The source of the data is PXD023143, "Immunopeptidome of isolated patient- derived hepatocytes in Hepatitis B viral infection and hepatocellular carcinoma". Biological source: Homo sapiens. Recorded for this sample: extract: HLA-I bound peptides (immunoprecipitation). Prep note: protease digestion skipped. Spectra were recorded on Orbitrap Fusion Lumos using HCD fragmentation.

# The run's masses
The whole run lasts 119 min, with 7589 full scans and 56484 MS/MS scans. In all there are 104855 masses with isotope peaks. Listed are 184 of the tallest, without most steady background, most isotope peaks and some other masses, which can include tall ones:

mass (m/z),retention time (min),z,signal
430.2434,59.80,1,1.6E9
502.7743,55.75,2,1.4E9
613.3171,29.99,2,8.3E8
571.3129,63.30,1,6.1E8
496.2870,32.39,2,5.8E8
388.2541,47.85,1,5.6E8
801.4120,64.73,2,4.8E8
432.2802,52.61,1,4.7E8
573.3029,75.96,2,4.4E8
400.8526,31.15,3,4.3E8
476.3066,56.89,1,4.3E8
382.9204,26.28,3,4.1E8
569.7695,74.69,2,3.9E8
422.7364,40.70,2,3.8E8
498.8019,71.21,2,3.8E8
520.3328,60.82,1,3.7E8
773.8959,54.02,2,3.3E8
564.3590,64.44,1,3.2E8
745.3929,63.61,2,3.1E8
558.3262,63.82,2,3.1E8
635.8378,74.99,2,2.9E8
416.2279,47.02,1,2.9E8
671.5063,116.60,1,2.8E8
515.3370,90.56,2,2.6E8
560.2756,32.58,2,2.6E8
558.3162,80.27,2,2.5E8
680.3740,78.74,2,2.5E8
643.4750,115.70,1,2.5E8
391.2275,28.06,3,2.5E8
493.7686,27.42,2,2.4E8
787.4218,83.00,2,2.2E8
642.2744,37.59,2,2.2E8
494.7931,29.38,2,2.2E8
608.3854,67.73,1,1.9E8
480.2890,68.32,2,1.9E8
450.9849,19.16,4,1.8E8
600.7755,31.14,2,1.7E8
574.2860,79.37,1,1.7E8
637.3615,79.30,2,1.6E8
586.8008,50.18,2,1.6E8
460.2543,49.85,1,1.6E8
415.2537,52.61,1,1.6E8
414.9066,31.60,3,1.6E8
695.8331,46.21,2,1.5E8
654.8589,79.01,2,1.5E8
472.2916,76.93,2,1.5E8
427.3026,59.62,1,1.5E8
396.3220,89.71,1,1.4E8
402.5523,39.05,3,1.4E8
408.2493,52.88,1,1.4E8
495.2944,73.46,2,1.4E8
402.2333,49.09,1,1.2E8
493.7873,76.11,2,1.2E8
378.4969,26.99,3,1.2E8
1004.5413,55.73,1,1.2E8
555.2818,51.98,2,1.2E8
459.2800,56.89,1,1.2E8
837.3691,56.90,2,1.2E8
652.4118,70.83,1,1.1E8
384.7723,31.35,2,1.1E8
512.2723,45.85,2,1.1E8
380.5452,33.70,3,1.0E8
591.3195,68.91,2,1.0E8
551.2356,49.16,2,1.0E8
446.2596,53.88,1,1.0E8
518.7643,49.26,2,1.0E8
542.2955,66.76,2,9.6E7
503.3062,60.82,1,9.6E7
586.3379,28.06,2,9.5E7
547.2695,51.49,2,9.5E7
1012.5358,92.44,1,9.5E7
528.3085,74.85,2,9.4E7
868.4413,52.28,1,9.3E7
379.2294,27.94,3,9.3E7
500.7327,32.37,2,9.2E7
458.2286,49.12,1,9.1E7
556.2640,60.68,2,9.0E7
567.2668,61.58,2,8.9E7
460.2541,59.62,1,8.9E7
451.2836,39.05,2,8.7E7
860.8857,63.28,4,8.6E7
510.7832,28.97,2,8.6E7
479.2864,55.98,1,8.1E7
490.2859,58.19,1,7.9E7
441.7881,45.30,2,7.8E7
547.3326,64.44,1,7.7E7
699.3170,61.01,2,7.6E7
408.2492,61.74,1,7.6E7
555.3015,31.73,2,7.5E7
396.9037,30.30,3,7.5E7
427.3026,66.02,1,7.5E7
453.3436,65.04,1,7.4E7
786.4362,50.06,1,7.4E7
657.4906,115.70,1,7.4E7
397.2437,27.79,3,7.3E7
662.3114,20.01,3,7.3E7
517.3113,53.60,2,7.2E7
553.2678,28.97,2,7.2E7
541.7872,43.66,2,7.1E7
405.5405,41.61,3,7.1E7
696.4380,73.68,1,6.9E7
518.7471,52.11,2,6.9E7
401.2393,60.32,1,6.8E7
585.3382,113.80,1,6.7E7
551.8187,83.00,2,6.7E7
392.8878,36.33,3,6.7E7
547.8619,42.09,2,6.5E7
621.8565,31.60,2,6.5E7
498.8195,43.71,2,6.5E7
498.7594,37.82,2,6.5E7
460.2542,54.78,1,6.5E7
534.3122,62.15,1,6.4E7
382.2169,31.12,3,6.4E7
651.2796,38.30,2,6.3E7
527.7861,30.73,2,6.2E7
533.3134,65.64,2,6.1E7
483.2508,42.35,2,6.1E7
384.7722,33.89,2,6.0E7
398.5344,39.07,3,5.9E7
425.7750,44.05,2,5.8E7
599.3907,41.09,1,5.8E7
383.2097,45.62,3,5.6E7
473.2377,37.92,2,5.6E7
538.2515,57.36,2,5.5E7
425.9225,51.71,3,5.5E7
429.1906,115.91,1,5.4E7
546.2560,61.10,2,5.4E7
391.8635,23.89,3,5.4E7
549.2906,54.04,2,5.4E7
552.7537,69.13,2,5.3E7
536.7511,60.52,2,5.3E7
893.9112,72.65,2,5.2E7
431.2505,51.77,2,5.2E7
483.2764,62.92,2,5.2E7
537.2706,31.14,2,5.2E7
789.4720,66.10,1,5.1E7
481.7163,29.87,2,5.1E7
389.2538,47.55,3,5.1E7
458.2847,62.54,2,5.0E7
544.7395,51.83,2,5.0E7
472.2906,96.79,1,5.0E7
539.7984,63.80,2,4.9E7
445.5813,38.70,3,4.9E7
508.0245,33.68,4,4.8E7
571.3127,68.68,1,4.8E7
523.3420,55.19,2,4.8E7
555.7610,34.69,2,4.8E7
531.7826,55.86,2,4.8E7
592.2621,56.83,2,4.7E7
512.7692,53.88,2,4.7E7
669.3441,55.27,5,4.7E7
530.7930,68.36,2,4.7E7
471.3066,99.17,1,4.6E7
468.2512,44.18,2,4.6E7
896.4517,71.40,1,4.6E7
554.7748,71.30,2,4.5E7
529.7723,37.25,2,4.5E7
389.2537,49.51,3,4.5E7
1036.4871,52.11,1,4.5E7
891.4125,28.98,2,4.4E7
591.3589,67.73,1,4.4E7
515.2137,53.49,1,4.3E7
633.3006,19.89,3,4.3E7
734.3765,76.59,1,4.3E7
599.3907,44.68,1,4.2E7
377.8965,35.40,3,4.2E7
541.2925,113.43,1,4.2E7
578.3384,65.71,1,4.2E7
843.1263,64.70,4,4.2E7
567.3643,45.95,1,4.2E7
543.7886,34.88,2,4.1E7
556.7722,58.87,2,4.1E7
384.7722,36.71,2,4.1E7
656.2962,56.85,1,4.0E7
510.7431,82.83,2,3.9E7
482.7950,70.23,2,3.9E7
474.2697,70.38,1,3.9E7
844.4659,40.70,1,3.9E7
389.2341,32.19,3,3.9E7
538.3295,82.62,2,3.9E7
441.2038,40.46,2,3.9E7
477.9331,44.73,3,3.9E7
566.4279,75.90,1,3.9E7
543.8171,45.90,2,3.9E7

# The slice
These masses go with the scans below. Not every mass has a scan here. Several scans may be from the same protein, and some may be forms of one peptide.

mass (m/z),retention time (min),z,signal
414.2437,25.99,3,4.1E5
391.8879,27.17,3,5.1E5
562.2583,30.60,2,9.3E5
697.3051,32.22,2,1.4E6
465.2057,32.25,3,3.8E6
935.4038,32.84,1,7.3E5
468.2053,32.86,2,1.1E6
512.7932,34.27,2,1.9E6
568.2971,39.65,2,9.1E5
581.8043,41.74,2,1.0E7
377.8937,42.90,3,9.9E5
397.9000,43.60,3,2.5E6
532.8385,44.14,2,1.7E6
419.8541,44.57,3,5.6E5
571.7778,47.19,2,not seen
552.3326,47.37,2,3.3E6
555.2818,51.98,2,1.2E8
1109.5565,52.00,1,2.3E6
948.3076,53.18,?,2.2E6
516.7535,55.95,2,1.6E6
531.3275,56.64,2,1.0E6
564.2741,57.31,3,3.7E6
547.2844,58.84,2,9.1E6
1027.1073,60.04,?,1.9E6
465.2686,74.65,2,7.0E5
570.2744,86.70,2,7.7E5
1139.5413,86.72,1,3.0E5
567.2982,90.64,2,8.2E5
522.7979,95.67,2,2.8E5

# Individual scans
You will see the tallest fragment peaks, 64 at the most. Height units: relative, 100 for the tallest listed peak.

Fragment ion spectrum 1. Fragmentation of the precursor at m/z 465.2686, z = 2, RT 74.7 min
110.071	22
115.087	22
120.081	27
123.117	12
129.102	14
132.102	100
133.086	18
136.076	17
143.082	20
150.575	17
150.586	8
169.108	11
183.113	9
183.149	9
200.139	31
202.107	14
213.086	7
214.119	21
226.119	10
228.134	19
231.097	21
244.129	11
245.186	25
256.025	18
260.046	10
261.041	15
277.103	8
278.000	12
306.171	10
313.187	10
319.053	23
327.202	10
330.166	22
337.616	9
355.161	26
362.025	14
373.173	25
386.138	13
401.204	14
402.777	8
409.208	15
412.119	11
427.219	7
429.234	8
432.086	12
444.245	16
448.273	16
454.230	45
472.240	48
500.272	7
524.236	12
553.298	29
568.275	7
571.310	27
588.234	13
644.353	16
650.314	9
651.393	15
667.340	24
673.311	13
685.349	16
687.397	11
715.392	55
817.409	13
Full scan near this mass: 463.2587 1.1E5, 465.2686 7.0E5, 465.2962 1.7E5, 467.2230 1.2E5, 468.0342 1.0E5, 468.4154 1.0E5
Proposed sequence: AATEVVNIL
Probability correct: 99%
Next best: none in contention
Source protein: Mitochondrial sodium/calcium exchanger protein (SLC8B1, Q6J4K2)
Explained peaks: 115.087 = a2, 132.102 = y1, 143.082 = b2, 226.119 = b3-H2O, 244.129 = b3, 245.186 = y2, 313.187 = VVN internal, 327.202 = VNI internal, 330.166 = TEV internal, 355.161 = b4-H2O, 373.173 = b4, 401.204 = ATEV internal, 429.234 = TEVV internal, 444.245 = a5, 454.230 = b5-H2O, 472.240 = b5, 553.298 = b6-H2O, 571.310 = b6, 667.340 = b7-H2O, 685.349 = b7

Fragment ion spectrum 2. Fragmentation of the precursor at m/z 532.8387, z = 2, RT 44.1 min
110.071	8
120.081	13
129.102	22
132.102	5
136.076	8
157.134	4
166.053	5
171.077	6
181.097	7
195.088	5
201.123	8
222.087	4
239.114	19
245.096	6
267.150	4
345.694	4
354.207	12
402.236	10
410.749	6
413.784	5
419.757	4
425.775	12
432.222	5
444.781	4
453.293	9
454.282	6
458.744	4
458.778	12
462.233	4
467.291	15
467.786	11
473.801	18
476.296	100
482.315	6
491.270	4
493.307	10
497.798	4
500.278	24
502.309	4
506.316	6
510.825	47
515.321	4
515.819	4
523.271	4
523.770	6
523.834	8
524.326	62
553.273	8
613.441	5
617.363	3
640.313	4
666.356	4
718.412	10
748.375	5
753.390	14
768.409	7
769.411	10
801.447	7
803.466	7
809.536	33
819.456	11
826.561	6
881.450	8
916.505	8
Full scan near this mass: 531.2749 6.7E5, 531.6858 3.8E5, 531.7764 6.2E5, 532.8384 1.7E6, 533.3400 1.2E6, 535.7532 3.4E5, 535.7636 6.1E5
Proposed sequence: THGRVRLLL
Probability correct: 99%
Next best: none in contention
Source protein: Small ribosomal subunit protein eS6 (RPS6, P62753)
Explained peaks: 110.071 = H immonium, 132.102 = y1, 239.114 = b2, 267.150 = b5-H2O++, 345.694 = b6-NH3++, 354.207 = b6++, 402.236 = b7-NH3++, 410.749 = b7++, 413.784 = y7++, 458.778 = b8-NH3++, 467.291 = b8++, 473.801 = y8-NH3++, 482.315 = y8++, 523.834 = p-H2O++, 524.326 = p-NH3++, 613.441 = y5, 803.466 = b7-NH3, 809.536 = y7-NH3, 826.561 = y7
Probably co-isolated: M(+15.99)PTTERVTL (2+, m/z 532.28): 245.096 = b2, 617.363 = y5, 718.412 = y6, 819.456 = y7, 916.505 = y8

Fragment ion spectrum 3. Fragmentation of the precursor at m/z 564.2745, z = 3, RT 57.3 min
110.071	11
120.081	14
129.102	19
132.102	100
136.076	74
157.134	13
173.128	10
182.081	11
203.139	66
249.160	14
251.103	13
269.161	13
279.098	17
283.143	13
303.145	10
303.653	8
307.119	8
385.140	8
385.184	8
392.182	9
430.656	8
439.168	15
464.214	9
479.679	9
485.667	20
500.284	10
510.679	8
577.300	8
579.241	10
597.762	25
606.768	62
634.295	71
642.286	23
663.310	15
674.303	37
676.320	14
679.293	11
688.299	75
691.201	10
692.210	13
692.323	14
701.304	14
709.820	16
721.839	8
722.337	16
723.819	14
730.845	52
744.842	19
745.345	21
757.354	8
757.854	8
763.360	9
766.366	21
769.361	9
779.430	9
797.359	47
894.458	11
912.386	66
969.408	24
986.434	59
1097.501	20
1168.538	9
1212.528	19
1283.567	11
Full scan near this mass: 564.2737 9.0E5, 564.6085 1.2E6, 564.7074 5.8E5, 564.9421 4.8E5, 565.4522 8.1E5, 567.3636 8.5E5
Proposed sequence: YRQDAYDGKDYIAL
Probability correct: 99%
Next best: none in contention
Source protein: HLA class I histocompatibility antigen, A alpha chain (HLA-A, P04439)
Explained peaks: 132.102 = y1, 136.076 = Y immonium, 203.139 = y2, 251.103 = YD-CO internal, 279.098 = YD internal, 303.145 = b2-NH3, 392.182 = DYI internal, 464.214 = YDGK internal, 597.762 = b10-H2O++, 606.768 = b10++, 634.295 = b5, 679.293 = b11-H2O++, 688.299 = b11++, 744.842 = b12++, 745.345 = b12++ iso1, 769.361 = a6, 779.430 = y7, 797.359 = b6, 894.458 = y8, 912.386 = b7, 969.408 = b8, 1097.501 = b9, 1212.528 = b10

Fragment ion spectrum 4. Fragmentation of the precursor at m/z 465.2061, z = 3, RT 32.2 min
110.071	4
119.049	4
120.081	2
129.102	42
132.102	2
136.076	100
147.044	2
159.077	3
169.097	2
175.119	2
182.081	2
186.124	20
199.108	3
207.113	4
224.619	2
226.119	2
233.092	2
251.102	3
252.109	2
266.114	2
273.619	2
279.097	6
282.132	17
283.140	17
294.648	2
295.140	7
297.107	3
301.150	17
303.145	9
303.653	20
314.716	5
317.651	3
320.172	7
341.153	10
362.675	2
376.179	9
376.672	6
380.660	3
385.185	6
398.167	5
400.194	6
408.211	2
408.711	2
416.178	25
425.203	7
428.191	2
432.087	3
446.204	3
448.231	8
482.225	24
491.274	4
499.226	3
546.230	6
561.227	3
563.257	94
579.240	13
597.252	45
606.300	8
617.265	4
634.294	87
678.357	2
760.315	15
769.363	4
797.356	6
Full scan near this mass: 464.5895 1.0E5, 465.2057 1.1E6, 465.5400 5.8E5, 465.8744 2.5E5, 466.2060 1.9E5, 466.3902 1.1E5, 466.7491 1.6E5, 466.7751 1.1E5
Relative to scan 3, the neutral mass is about 297.21 Da lighter. The peaks in common include scan 3's b5 and b6. Moved by the same mass: scan 3's y7 to 482.225 (y4 here), y8 to 597.252 (y5 here).
Proposed sequence: YRQDAYDGKDY
Probability correct: 99%
Next best: none in contention
Source protein: HLA class I histocompatibility antigen, A alpha chain (HLA-A, P04439)
Explained peaks: 136.076 = Y immonium, 182.081 = y1, 186.124 = GK internal, 224.619 = b3++, 273.619 = b4-NH3++, 279.097 = y2-H2O, 282.132 = b4++, 297.107 = y2, 301.150 = DGK internal, 303.145 = b2-NH3, 317.651 = b5++, 320.172 = b2, 380.660 = y6++, 400.194 = RQD internal, 416.178 = y7++, 425.203 = y3, 448.231 = b3, 482.225 = y4, 546.230 = b4-NH3, 563.257 = b4, 579.240 = y5-H2O, 597.252 = y5, 606.300 = a5, 617.265 = b5-NH3, 634.294 = b5, 760.315 = y6, 769.363 = a6, 797.356 = b6

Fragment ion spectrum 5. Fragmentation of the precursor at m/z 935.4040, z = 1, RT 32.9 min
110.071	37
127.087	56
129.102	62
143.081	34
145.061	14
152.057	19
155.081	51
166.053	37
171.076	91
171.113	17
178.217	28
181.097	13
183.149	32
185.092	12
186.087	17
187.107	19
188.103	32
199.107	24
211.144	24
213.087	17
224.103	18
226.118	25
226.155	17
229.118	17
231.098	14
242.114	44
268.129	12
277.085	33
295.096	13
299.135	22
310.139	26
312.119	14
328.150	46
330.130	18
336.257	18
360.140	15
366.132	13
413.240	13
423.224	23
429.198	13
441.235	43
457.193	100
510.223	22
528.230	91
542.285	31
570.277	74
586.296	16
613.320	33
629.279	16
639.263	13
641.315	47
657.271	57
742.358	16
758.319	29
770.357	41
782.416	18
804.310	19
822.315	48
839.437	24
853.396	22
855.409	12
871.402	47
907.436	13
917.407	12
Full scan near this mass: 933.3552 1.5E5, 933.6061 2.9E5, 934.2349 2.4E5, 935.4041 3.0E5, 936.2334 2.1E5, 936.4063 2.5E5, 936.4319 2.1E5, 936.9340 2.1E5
Proposed sequence: IPTEEAEM(+15.99)
Probability correct: 95%
Next best: none in contention
Source protein: TATA element modulatory factor (TMF1, P82094)
Explained peaks: 166.053 = y1, 183.149 = a2, 211.144 = b2, 231.098 = y2-CH4SO, 277.085 = y2-H2O, 295.096 = y2, 310.139 = PTE-H2O internal, 312.119 = EEA-H2O internal, 328.150 = PTE internal, 330.130 = EEA internal, 360.140 = TEE internal, 366.132 = y3, 413.240 = a4, 423.224 = b4-H2O, 441.235 = b4, 457.193 = PTEE internal, 528.230 = PTEEA internal, 542.285 = a5, 570.277 = b5, 613.320 = a6, 641.315 = b6, 657.271 = PTEEAE internal, 742.358 = a7, 758.319 = y7-CH4SO, 770.357 = b7, 804.310 = y7-H2O, 822.315 = y7, 871.402 = p-CH4SO

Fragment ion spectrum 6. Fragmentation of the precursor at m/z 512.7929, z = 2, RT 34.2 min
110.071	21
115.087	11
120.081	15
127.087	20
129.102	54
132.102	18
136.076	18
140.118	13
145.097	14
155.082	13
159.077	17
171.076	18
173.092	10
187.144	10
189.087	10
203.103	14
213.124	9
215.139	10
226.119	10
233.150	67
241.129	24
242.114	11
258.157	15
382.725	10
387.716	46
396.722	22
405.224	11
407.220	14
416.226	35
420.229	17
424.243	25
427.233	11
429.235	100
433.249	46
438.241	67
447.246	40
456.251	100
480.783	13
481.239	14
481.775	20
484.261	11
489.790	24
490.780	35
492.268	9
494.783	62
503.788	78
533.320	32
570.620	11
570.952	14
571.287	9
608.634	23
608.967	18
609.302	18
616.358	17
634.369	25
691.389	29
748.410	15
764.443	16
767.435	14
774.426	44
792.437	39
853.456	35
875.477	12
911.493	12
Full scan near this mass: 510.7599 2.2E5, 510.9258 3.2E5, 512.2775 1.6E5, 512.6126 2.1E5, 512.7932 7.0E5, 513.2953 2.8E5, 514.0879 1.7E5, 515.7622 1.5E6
Proposed sequence: TRFKTGTTL
Probability correct: 99%
Next best: none in contention
Source protein: C4b-binding protein alpha chain (C4BPA, P04003)
Explained peaks: 120.081 = F immonium, 132.102 = y1, 215.139 = y2-H2O, 233.150 = y2, 241.129 = b2-NH3, 258.157 = b2, 387.716 = b7-H2O++, 396.722 = b7++, 405.224 = b3, 438.241 = b8-H2O++, 447.246 = b8++, 492.268 = y5, 503.788 = p-H2O++, 533.320 = b4, 616.358 = b5-H2O, 634.369 = b5, 691.389 = b6, 764.443 = a7, 767.435 = y7, 774.426 = b7-H2O, 792.437 = b7, 875.477 = b8-H2O

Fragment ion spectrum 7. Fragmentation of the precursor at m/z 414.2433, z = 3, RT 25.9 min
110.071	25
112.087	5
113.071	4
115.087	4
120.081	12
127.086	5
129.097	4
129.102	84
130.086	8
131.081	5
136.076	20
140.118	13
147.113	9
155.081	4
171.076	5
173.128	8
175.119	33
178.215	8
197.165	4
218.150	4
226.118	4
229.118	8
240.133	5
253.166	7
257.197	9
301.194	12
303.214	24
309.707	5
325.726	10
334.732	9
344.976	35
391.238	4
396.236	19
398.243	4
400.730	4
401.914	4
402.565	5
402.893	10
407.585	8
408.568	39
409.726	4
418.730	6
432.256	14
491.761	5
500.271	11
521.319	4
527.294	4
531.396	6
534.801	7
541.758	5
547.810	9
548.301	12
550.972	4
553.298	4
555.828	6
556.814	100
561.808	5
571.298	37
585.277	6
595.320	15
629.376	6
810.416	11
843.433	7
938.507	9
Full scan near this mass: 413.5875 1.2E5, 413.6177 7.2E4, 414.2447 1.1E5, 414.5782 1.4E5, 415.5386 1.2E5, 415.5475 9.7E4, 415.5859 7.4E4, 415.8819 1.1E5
Proposed sequence: KLRTFYEKR
Probability correct: 99%
Next best: none in contention
Source protein: Small ribosomal subunit protein eS6 (RPS6, P62753)
Explained peaks: 112.087 = R-NH3 immonium, 120.081 = F immonium, 136.076 = Y immonium, 175.119 = y1, 303.214 = y2, 396.236 = b6-H2O++, 408.568 = p-NH3+++, 432.256 = y3, 491.761 = y7-NH3++, 500.271 = y7++, 547.810 = y8-H2O++, 548.301 = y8-NH3++, 556.814 = y8++, 595.320 = y4, 629.376 = b5-NH3, 843.433 = y6, 938.507 = b7

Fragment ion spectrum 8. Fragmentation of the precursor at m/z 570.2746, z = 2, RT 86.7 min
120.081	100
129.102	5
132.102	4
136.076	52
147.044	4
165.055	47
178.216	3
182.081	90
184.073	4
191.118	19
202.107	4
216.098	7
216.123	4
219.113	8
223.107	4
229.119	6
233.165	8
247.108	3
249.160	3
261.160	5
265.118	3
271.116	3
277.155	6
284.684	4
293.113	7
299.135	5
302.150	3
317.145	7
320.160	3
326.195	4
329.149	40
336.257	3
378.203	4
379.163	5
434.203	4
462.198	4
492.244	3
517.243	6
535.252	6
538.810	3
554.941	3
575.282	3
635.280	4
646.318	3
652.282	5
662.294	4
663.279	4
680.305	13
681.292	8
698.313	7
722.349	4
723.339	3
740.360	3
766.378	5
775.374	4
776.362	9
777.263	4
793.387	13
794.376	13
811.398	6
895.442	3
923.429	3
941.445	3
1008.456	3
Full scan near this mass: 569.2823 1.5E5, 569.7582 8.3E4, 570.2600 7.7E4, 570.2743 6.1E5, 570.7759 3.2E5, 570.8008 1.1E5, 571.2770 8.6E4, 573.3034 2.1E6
Proposed sequence: AFTNTYLFY
Probability correct: 99%
Next best: none in contention
Source protein: Transmembrane channel-like protein 8 (TMC8, Q8IU68)
Explained peaks: 120.081 = F immonium, 136.076 = Y immonium, 182.081 = y1, 191.118 = a2, 216.098 = TN internal, 219.113 = b2, 233.165 = LF-CO internal, 247.108 = TY-H2O internal, 249.160 = YL-CO internal, 261.160 = LF internal, 265.118 = TY internal, 277.155 = YL internal, 299.135 = TNT-H2O internal, 302.150 = b3-H2O, 317.145 = TNT internal, 320.160 = b3, 329.149 = y2, 378.203 = TYL internal, 379.163 = NTY internal, 434.203 = b4, 492.244 = NTYL internal, 517.243 = b5-H2O, 535.252 = b5, 680.305 = b6-H2O, 681.292 = b6-NH3, 698.313 = b6, 793.387 = b7-H2O, 794.376 = b7-NH3, 811.398 = b7, 941.445 = b8-NH3

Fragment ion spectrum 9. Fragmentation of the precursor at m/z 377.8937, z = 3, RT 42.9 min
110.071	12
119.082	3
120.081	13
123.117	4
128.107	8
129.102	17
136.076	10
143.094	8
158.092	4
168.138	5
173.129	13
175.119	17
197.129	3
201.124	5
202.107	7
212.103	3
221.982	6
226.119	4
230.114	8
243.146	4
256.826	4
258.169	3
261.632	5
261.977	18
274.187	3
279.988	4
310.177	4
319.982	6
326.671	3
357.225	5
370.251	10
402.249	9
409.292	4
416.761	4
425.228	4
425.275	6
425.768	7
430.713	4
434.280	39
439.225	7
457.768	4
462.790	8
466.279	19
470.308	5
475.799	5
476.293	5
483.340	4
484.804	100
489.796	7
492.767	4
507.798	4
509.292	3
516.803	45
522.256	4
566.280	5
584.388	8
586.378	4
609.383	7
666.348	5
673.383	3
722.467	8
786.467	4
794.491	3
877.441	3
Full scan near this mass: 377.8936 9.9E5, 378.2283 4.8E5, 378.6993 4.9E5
Proposed sequence: VTQIRIM(+15.99)VR
Probability correct: 95%
Next best: none in contention
Source protein: Zinc finger ZZ-type and EF-hand domain-containing protein 1 (ZZEF1, O43149)
Explained peaks: 158.092 = y1-NH3, 173.129 = a2, 175.119 = y1, 201.124 = b2, 274.187 = y2, 357.225 = y3-CH4SO, 370.251 = y6-CH4SO++, 402.249 = y6++, 434.280 = y7-CH4SO++, 457.768 = y7-NH3++, 466.279 = y7++, 470.308 = y4-CH4SO, 484.804 = y8-CH4SO++, 507.798 = y8-H2O++, 516.803 = y8++, 673.383 = y5-NH3, 786.467 = y6-NH3, 794.491 = b7-CH4SO

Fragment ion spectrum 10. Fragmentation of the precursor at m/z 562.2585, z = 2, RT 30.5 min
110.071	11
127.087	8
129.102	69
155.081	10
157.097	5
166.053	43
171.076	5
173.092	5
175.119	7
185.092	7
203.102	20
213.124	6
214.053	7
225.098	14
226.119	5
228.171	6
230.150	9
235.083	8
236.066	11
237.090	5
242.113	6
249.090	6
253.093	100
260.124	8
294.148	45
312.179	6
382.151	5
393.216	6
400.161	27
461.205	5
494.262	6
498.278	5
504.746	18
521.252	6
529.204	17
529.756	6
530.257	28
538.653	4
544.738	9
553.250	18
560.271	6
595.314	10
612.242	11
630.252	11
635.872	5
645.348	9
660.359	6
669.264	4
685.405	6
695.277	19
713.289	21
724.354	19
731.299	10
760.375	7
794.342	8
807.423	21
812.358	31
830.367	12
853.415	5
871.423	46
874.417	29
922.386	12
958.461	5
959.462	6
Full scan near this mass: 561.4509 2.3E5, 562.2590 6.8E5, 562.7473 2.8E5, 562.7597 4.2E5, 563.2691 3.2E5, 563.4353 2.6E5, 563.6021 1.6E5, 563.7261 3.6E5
Proposed sequence: DHFETTVKM(+15.99)
Probability correct: 99%
Next best: none in contention
Source protein: Endoplasmic reticulum aminopeptidase 2 (ERAP2, Q6P179)
Explained peaks: 110.071 = H immonium, 166.053 = y1, 185.092 = TT-H2O internal, 203.102 = TT internal, 225.098 = a2, 228.171 = VK internal, 230.150 = y2-CH4SO, 235.083 = b2-H2O, 253.093 = b2, 294.148 = y2, 382.151 = b3-H2O, 393.216 = y3, 400.161 = b3, 494.262 = y4, 504.746 = y8++, 529.204 = b4, 530.257 = p-CH4SO++, 553.250 = p-H2O++, 595.314 = y5, 612.242 = b5-H2O, 630.252 = b5, 660.359 = y6-CH4SO, 713.289 = b6-H2O, 724.354 = y6, 731.299 = b6, 807.423 = y7-CH4SO, 812.358 = b7-H2O, 830.367 = b7, 853.415 = y7-H2O, 871.423 = y7, 958.461 = b8, 959.462 = b8 iso1

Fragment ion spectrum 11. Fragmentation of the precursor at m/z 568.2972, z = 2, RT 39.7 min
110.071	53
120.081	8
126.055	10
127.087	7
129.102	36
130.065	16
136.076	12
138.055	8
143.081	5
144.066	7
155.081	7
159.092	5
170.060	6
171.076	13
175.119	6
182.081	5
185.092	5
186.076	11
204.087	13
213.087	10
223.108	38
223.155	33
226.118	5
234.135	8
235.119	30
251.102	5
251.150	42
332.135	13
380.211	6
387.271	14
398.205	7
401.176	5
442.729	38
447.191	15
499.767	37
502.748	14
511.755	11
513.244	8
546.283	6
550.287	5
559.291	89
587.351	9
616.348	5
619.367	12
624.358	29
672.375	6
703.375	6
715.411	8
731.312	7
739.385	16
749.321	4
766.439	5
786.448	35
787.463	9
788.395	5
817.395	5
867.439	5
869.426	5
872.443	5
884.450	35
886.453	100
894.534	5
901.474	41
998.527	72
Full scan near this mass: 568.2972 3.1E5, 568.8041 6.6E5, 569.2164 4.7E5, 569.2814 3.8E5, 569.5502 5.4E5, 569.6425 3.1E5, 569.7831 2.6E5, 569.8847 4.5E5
Proposed sequence: HPDAQAEVRL
Probability correct: 99%
Next best: none in contention
Source protein: Basal cell adhesion molecule (BCAM, P50895)
Explained peaks: 110.071 = H immonium, 185.092 = PD-CO internal, 213.087 = PD internal, 235.119 = b2, 332.135 = b3-H2O, 387.271 = y3, 442.729 = y8-NH3++, 499.767 = y9++, 502.748 = b9++, 559.291 = p-H2O++, 587.351 = y5, 715.411 = y6, 731.312 = b7-H2O, 749.321 = b7, 786.448 = y7, 884.450 = y8-NH3, 901.474 = y8, 998.527 = y9

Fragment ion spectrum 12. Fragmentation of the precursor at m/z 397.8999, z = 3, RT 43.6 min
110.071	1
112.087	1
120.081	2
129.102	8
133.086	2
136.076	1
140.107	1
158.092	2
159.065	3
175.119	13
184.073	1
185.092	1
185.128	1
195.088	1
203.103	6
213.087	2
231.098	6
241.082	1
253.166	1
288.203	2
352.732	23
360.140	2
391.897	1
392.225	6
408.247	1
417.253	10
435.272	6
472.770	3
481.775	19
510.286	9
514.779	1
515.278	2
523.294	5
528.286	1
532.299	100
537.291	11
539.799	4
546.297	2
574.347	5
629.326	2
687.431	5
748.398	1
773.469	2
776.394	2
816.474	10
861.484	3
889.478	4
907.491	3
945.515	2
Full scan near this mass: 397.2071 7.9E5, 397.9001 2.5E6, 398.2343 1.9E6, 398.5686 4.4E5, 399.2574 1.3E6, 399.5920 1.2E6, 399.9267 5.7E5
Proposed sequence: KTEELRFLR
Probability correct: 99%
Next best: none in contention
Source protein: STE20-like serine/threonine-protein kinase (SLK, Q9H2G2)
Explained peaks: 112.087 = R-NH3 immonium, 120.081 = F immonium, 158.092 = y1-NH3, 175.119 = y1, 203.103 = TE-CO internal, 213.087 = TE-H2O internal, 231.098 = TE internal, 288.203 = y2, 352.732 = y5++, 360.140 = TEE internal, 391.897 = p-H2O+++, 392.225 = p-NH3+++, 408.247 = y6-H2O++, 417.253 = y6++, 435.272 = y3, 472.770 = y7-H2O++, 481.775 = y7++, 523.294 = y8-H2O++, 532.299 = y8++, 574.347 = y4-NH3, 687.431 = y5-NH3, 816.474 = y6-NH3, 945.515 = y7-NH3

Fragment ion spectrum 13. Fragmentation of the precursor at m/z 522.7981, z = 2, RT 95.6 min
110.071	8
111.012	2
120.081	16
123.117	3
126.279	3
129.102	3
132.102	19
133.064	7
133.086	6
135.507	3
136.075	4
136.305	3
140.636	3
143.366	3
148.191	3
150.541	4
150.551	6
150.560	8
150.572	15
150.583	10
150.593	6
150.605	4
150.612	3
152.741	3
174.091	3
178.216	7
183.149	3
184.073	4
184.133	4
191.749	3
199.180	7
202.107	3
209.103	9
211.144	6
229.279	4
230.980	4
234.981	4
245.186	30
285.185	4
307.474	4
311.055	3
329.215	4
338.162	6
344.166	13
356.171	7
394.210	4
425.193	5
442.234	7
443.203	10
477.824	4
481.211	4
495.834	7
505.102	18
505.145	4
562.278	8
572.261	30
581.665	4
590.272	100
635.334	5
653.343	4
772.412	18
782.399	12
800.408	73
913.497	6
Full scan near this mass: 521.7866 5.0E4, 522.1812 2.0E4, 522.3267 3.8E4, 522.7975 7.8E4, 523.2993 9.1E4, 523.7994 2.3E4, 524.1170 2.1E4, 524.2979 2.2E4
Proposed sequence: HAFSFPLLI
Probability correct: 99%
Next best: none in contention
Source protein: Transmembrane channel-like protein 8 (TMC8, Q8IU68)
Explained peaks: 110.071 = H immonium, 120.081 = F immonium, 132.102 = y1, 183.149 = PL-CO internal, 209.103 = b2, 211.144 = PL internal, 245.186 = y2, 338.162 = b3-H2O, 344.166 = b6++, 356.171 = b3, 425.193 = b4-H2O, 443.203 = b4, 562.278 = a5, 572.261 = b5-H2O, 590.272 = b5, 772.412 = a7, 782.399 = b7-H2O, 800.408 = b7, 913.497 = b8

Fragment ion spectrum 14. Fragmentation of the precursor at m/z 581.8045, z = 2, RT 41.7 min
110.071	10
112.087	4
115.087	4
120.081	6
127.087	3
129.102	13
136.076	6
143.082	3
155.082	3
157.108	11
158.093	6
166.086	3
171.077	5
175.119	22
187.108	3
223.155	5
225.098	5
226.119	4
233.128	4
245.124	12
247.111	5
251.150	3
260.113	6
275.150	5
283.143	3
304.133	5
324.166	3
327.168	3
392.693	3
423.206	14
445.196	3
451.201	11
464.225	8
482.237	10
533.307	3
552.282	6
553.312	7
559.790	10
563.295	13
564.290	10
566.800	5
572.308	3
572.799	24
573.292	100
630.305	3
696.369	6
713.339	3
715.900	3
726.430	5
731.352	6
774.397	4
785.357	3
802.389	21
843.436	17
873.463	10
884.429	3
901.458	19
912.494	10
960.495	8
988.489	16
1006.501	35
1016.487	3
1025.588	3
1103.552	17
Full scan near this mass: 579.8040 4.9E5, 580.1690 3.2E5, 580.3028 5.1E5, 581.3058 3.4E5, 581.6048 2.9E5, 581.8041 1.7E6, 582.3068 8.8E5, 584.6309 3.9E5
Proposed sequence: RYFFTSVSR
Probability correct: 99%
Next best: none in contention
Source protein: HLA class I histocompatibility antigen, A alpha chain (HLA-A, P04439)
Explained peaks: 112.087 = R-NH3 immonium, 120.081 = F immonium, 136.076 = Y immonium, 157.108 = y1-H2O, 158.093 = y1-NH3, 175.119 = y1, 187.108 = SV internal, 245.124 = y2-NH3, 275.150 = y5++, 392.693 = b6-H2O++, 572.799 = p-H2O++, 573.292 = p-NH3++, 696.369 = y6, 774.397 = a6, 785.357 = b6-NH3, 802.389 = b6, 843.436 = y7, 873.463 = a7, 884.429 = b7-NH3, 901.458 = b7, 960.495 = a8, 988.489 = b8, 1006.501 = y8

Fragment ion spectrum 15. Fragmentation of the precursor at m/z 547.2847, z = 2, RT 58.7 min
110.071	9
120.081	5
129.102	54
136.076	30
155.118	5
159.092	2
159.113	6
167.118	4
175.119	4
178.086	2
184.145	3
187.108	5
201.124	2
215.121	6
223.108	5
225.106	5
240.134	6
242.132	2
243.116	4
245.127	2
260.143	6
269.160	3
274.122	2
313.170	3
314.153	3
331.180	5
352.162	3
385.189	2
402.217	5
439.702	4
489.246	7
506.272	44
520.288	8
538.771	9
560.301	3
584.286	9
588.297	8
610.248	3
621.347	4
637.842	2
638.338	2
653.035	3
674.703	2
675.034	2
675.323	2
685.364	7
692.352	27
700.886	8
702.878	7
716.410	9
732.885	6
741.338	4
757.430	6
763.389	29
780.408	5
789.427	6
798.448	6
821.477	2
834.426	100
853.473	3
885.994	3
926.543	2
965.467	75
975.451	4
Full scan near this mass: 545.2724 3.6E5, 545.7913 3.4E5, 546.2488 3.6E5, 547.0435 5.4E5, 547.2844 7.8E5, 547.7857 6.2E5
Proposed sequence: KMAAWPFSR
Probability correct: 99%
Next best: none in contention
Source protein: C4b-binding protein alpha chain (C4BPA, P04003)
Explained peaks: 120.081 = F immonium, 159.092 = W immonium, 175.119 = y1, 242.132 = b2-H2O, 243.116 = b2-NH3, 245.127 = y2-NH3, 260.143 = b2, 274.122 = MAA internal, 313.170 = b3-H2O, 314.153 = b3-NH3, 331.180 = b3, 385.189 = b4-NH3, 402.217 = b4, 489.246 = y4-NH3, 506.272 = y4, 538.771 = p-NH3++, 560.301 = a5, 588.297 = b5, 675.323 = y5-NH3, 692.352 = y5, 763.389 = y6, 834.426 = y7, 965.467 = y8

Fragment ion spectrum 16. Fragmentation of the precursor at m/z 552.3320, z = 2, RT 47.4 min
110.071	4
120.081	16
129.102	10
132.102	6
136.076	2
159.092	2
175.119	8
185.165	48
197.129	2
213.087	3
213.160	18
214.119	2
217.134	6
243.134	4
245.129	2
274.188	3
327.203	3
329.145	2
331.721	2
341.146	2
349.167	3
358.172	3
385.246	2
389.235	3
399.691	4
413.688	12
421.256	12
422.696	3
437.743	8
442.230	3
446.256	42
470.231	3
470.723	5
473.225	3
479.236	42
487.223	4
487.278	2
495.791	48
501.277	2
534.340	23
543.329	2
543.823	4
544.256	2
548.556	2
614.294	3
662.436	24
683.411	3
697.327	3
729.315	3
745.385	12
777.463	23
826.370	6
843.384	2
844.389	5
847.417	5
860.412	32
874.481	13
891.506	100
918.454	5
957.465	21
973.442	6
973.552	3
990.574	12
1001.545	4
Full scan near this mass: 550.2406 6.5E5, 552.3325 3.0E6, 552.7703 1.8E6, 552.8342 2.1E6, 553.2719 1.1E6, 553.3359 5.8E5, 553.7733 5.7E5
Proposed sequence: IVNDKLFVR
Probability correct: 99%
Next best: none in contention
Source protein: Nuclear RNA export factor 3 (NXF3, Q9H4D5)
Explained peaks: 120.081 = F immonium, 175.119 = y1, 185.165 = a2, 213.160 = b2, 214.119 = VN internal, 274.188 = y2, 327.203 = b3, 329.145 = VND internal, 331.721 = y5++, 358.172 = NDK internal, 389.235 = y6++, 421.256 = y3, 437.743 = y7-NH3++, 442.230 = b4, 446.256 = y7++, 487.278 = y8-NH3++, 495.791 = y8++, 534.340 = y4, 543.329 = p-H2O++, 543.823 = p-NH3++, 662.436 = y5, 683.411 = b6, 777.463 = y6, 874.481 = y7-NH3, 891.506 = y7, 973.552 = y8-NH3, 990.574 = y8
Probably co-isolated: FPDAREQEI (2+, m/z 552.77): 132.102 = y1, 245.129 = b2, 745.385 = y6, 860.412 = y7, 957.465 = y8, 973.442 = b8

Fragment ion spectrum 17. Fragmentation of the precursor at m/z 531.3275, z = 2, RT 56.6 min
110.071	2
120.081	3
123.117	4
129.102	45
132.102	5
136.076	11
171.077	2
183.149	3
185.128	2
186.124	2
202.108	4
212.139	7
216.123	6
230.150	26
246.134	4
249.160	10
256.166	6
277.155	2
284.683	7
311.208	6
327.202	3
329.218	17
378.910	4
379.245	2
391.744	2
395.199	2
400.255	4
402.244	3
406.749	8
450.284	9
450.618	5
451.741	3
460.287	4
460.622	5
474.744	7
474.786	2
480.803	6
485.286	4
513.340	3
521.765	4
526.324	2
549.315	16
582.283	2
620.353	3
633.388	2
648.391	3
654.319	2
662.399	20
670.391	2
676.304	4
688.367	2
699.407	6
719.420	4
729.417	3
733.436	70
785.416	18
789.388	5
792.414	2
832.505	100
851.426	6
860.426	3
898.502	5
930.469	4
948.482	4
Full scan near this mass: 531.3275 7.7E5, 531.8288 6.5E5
Proposed sequence: TKVALFNRL
Probability correct: 99%
Next best: none in contention
Source protein: Recombining binding protein suppressor of hairless (RBPJ, Q06330)
Explained peaks: 120.081 = F immonium, 132.102 = y1, 185.128 = AL internal, 212.139 = b2-H2O, 230.150 = b2, 311.208 = b3-H2O, 329.218 = b3, 400.255 = b4, 402.244 = y3, 480.803 = y8++, 513.340 = b5, 549.315 = y4, 662.399 = y5, 733.436 = y6, 832.505 = y7
Probably co-isolated: LPYGREDVL (2+, m/z 531.28): 688.367 = y6, 851.426 = y7, 930.469 = b8, 948.482 = y8

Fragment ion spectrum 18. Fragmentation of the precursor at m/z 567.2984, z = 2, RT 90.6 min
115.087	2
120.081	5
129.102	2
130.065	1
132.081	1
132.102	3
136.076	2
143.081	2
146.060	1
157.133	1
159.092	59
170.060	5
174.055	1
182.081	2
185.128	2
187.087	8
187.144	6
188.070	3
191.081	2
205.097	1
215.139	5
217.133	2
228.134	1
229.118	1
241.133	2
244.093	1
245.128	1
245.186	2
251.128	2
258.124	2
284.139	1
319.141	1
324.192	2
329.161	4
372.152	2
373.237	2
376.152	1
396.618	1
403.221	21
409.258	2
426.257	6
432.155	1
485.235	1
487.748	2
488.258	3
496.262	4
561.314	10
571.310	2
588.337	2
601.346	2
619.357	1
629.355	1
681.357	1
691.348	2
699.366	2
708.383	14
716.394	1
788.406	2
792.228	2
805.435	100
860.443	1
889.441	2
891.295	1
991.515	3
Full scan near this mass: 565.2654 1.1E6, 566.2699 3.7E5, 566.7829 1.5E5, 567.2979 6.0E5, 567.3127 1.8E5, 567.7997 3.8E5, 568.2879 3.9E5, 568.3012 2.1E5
Proposed sequence: AAWPFSRLW
Probability correct: 99%
Next best: none in contention
Source protein: C4b-binding protein alpha chain (C4BPA, P04003)
Explained peaks: 115.087 = a2, 120.081 = F immonium, 143.081 = b2, 159.092 = W immonium, 187.087 = y1-H2O, 205.097 = y1, 217.133 = PF-CO internal, 245.128 = PF internal, 258.124 = AW internal, 284.139 = WP internal, 329.161 = b3, 403.221 = y6++, 487.748 = y7-NH3++, 488.258 = PFSR internal, 496.262 = y7++, 561.314 = y4, 601.346 = PFSRL internal, 708.383 = y5, 788.406 = y6-NH3, 805.435 = y6, 991.515 = y7

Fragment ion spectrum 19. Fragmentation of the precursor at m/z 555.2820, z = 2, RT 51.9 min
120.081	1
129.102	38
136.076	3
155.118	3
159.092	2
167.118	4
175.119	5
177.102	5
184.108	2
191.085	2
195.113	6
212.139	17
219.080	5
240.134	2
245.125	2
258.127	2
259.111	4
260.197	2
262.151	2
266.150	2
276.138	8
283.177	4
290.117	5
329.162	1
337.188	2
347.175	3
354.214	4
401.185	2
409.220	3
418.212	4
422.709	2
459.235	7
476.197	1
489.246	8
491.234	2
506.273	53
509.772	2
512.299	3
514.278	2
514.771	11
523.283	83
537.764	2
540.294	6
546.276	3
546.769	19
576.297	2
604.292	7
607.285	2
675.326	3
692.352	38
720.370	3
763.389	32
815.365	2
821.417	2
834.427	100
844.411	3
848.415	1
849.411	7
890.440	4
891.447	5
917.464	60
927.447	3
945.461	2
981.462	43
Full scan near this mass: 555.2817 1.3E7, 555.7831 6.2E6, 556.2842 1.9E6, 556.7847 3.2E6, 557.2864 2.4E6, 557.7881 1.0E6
Relative to scan 15, this peptide measures about 15.99 Da heavier. The peaks in common include scan 15's y1, y4, y5, y6 and y7. Shifted by that mass: scan 15's b2 to 276.138, b3 to 347.175, b4 to 418.212, b5 to 604.292, y8 to 981.462.
Proposed sequence: KM(+15.99)AAWPFSR
Probability correct: 99%
Next best: none in contention
Source protein: C4b-binding protein alpha chain (C4BPA, P04003)
Explained peaks: 120.081 = F immonium, 159.092 = W immonium, 175.119 = y1, 191.085 = M(+15.99)A-CO internal, 212.139 = b2-CH4SO, 219.080 = M(+15.99)A internal, 245.125 = y2-NH3, 258.127 = b2-H2O, 259.111 = b2-NH3, 262.151 = y2, 276.138 = b2, 283.177 = b3-CH4SO, 290.117 = M(+15.99)AA internal, 329.162 = b3-H2O, 347.175 = b3, 354.214 = b4-CH4SO, 401.185 = b4-NH3, 409.220 = y3, 418.212 = b4, 459.235 = y8-CH4SO++, 476.197 = M(+15.99)AAW internal, 489.246 = y4-NH3, 491.234 = y8++, 506.273 = y4, 523.283 = p-CH4SO++, 540.294 = b5-CH4SO, 546.276 = p-H2O++, 546.769 = p-NH3++, 576.297 = a5, 604.292 = b5, 675.326 = y5-NH3, 692.352 = y5, 763.389 = y6, 834.427 = y7, 848.415 = b7, 917.464 = y8-CH4SO, 981.462 = y8

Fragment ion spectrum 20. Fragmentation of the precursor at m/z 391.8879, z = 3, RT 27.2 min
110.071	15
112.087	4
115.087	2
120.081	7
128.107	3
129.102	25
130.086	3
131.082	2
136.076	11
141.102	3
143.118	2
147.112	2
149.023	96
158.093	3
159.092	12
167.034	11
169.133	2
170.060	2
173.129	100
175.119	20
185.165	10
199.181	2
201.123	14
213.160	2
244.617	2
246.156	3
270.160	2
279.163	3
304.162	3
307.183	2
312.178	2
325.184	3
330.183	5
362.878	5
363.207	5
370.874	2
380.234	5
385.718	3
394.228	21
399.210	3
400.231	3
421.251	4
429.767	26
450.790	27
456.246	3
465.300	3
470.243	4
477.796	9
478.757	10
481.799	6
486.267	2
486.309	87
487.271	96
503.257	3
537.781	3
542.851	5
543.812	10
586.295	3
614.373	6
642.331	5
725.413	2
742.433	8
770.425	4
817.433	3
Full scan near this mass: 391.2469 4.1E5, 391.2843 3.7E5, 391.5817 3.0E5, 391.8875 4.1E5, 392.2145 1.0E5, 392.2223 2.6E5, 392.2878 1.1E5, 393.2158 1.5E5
Proposed sequence: SLWKREQAR
Probability correct: 99%
Next best: none in contention
Source protein: Endonuclease V (ENDOV, Q8N8Q3)
Explained peaks: 112.087 = R-NH3 immonium, 158.093 = y1-NH3, 159.092 = W immonium, 173.129 = a2, 175.119 = y1, 201.123 = b2, 246.156 = y2, 325.184 = y7+++, 330.183 = y5++, 362.878 = y8+++, 385.718 = y6-NH3++, 394.228 = y6++, 478.757 = y7-NH3++, 487.271 = y7++, 503.257 = y4, 543.812 = y8++, 642.331 = y5-NH3, 770.425 = y6-NH3

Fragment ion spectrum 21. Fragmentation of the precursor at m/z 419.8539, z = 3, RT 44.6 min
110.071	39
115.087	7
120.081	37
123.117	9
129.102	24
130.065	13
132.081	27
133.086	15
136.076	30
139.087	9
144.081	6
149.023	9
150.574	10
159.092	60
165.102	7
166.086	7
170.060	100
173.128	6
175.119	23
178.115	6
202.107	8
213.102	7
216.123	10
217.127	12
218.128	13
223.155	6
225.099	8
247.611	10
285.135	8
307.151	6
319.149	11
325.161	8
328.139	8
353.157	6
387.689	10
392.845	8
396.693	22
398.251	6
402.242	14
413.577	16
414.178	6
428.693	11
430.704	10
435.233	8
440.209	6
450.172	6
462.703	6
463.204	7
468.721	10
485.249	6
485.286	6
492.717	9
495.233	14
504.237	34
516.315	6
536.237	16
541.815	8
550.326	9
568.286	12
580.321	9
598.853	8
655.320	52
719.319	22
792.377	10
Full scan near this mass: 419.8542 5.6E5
Proposed sequence: WAGSHSM(+15.99)RYF
Probability correct: 90%
Next best: none in contention
Source protein: HLA class I histocompatibility antigen, A alpha chain (HLA-A, P04439) (or a close relative)
Explained peaks: 110.071 = H immonium, 120.081 = F immonium, 136.076 = Y immonium, 159.092 = W immonium, 166.086 = y1, 353.157 = AGSH internal, 396.693 = y6-CH4SO++, 414.178 = p-NH3+++, 428.693 = y6++, 463.204 = y7-H2O++, 485.249 = y3, 504.237 = y9-CH4SO++, 536.237 = y9++, 568.286 = y4-CH4SO, 655.320 = y5-CH4SO, 719.319 = y5, 792.377 = y6-CH4SO

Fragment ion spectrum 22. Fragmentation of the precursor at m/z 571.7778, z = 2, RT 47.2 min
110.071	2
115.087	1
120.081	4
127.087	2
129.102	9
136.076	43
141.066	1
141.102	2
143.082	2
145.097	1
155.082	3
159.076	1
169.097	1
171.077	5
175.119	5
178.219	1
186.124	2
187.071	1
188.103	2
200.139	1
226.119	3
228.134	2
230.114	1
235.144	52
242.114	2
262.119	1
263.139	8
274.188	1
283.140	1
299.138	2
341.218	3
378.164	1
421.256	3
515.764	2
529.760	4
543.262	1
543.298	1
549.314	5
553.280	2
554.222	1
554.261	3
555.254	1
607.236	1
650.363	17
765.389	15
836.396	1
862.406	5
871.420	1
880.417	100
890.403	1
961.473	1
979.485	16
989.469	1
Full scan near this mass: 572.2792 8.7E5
Proposed sequence: YVDDTQFVR
Probability correct: 99%
Next best: none in contention
Source protein: HLA class I histocompatibility antigen, A alpha chain (HLA-A, P04439) (or a close relative)
Explained peaks: 120.081 = F immonium, 136.076 = Y immonium, 175.119 = y1, 230.114 = TQ internal, 235.144 = a2, 263.139 = b2, 274.188 = y2, 378.164 = b3, 421.256 = y3, 549.314 = y4, 650.363 = y5, 765.389 = y6, 862.406 = y7-H2O, 880.417 = y7, 961.473 = y8-H2O, 979.485 = y8

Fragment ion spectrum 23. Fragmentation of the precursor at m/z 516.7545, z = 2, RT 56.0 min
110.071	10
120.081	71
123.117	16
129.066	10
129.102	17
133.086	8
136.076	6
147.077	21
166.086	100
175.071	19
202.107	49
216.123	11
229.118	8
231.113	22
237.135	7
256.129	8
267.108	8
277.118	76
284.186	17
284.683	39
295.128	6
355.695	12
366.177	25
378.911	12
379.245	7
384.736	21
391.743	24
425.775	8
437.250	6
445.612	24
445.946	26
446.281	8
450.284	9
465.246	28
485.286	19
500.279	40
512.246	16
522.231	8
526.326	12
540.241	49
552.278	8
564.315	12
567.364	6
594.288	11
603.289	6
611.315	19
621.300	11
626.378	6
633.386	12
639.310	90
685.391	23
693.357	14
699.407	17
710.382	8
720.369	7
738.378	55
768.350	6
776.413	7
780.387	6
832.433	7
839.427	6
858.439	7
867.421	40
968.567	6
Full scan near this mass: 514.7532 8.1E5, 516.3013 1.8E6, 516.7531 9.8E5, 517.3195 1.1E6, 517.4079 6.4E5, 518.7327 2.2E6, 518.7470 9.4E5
Proposed sequence: SSVEHVVEF
Probability correct: 98%
Next best: none in contention
Source protein: Low-density lipoprotein receptor-related protein 5 (LRP5, O75197)
Explained peaks: 110.071 = H immonium, 120.081 = F immonium, 147.077 = a2, 166.086 = y1, 175.071 = b2, 229.118 = VE internal, 237.135 = HV internal, 256.129 = b3-H2O, 267.108 = EH internal, 277.118 = y2-H2O, 295.128 = y2, 366.177 = VEH internal, 465.246 = VEHV internal, 512.246 = a5, 522.231 = b5-H2O, 540.241 = b5, 611.315 = a6, 621.300 = b6-H2O, 639.310 = b6, 710.382 = a7, 720.369 = b7-H2O, 738.378 = b7, 839.427 = a8, 858.439 = y7, 867.421 = b8

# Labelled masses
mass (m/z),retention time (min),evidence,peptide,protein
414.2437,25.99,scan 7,KLRTFYEKR,RPS6
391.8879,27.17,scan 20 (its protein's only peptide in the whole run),SLWKREQAR,ENDOV (rests on one peptide)
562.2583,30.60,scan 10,DHFETTVKM(+15.99),ERAP2
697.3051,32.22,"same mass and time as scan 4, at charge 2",YRQDAYDGKDY,HLA-A
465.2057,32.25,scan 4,YRQDAYDGKDY,HLA-A
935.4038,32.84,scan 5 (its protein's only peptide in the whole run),IPTEEAEM(+15.99),TMF1 (rests on one peptide)
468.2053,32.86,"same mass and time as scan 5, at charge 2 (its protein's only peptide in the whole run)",IPTEEAEM(+15.99),TMF1 (rests on one peptide)
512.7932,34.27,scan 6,TRFKTGTTL,C4BPA
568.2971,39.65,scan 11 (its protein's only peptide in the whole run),HPDAQAEVRL,BCAM (rests on one peptide)
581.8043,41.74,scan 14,RYFFTSVSR,HLA-A
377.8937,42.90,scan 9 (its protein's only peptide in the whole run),VTQIRIM(+15.99)VR,ZZEF1 (rests on one peptide)
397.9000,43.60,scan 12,KTEELRFLR,SLK
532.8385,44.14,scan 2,THGRVRLLL,RPS6
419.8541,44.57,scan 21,WAGSHSM(+15.99)RYF,HLA-A (or a close relative)
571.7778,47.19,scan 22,YVDDTQFVR,HLA-A (or a close relative)
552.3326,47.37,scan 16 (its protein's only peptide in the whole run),IVNDKLFVR,NXF3 (rests on one peptide)
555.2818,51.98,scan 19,KM(+15.99)AAWPFSR,C4BPA
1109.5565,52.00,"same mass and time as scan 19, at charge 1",KM(+15.99)AAWPFSR,C4BPA
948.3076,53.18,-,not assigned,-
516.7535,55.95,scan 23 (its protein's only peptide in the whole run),SSVEHVVEF,LRP5 (rests on one peptide)
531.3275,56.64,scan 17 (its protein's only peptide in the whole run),TKVALFNRL,RBPJ (rests on one peptide)
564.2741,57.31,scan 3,YRQDAYDGKDYIAL,HLA-A
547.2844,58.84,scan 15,KMAAWPFSR,C4BPA
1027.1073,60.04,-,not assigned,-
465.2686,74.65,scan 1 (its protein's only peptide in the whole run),AATEVVNIL,SLC8B1 (rests on one peptide)
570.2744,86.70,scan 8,AFTNTYLFY,TMC8
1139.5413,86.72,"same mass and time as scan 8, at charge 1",AFTNTYLFY,TMC8
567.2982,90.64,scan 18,AAWPFSRLW,C4BPA
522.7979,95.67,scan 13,HAFSFPLLI,TMC8

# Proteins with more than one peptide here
- Scans 2 and 7: 2 peptides of Small ribosomal subunit protein eS6 (RPS6, P62753). These scans cover residues 23-31 and 69-77 of its 249 residues.
- Scans 3, 4, 14, 21 and 22: 5 peptides of HLA class I histocompatibility antigen, A alpha chain (HLA-A, P04439). These scans cover residues 23-38, 51-59 and 137-150 of its 365 residues. 2 of the peptides could also come from a close relative.
- Scans 6, 15, 18 and 19: 3 peptides of C4b-binding protein alpha chain (C4BPA, P04003). These scans cover residues 16-26 and 69-77 of its 597 residues.
- Scans 8 and 13: 2 peptides of Transmembrane channel-like protein 8 (TMC8, Q8IU68). These scans cover residues 178-186 and 597-605 of its 726 residues.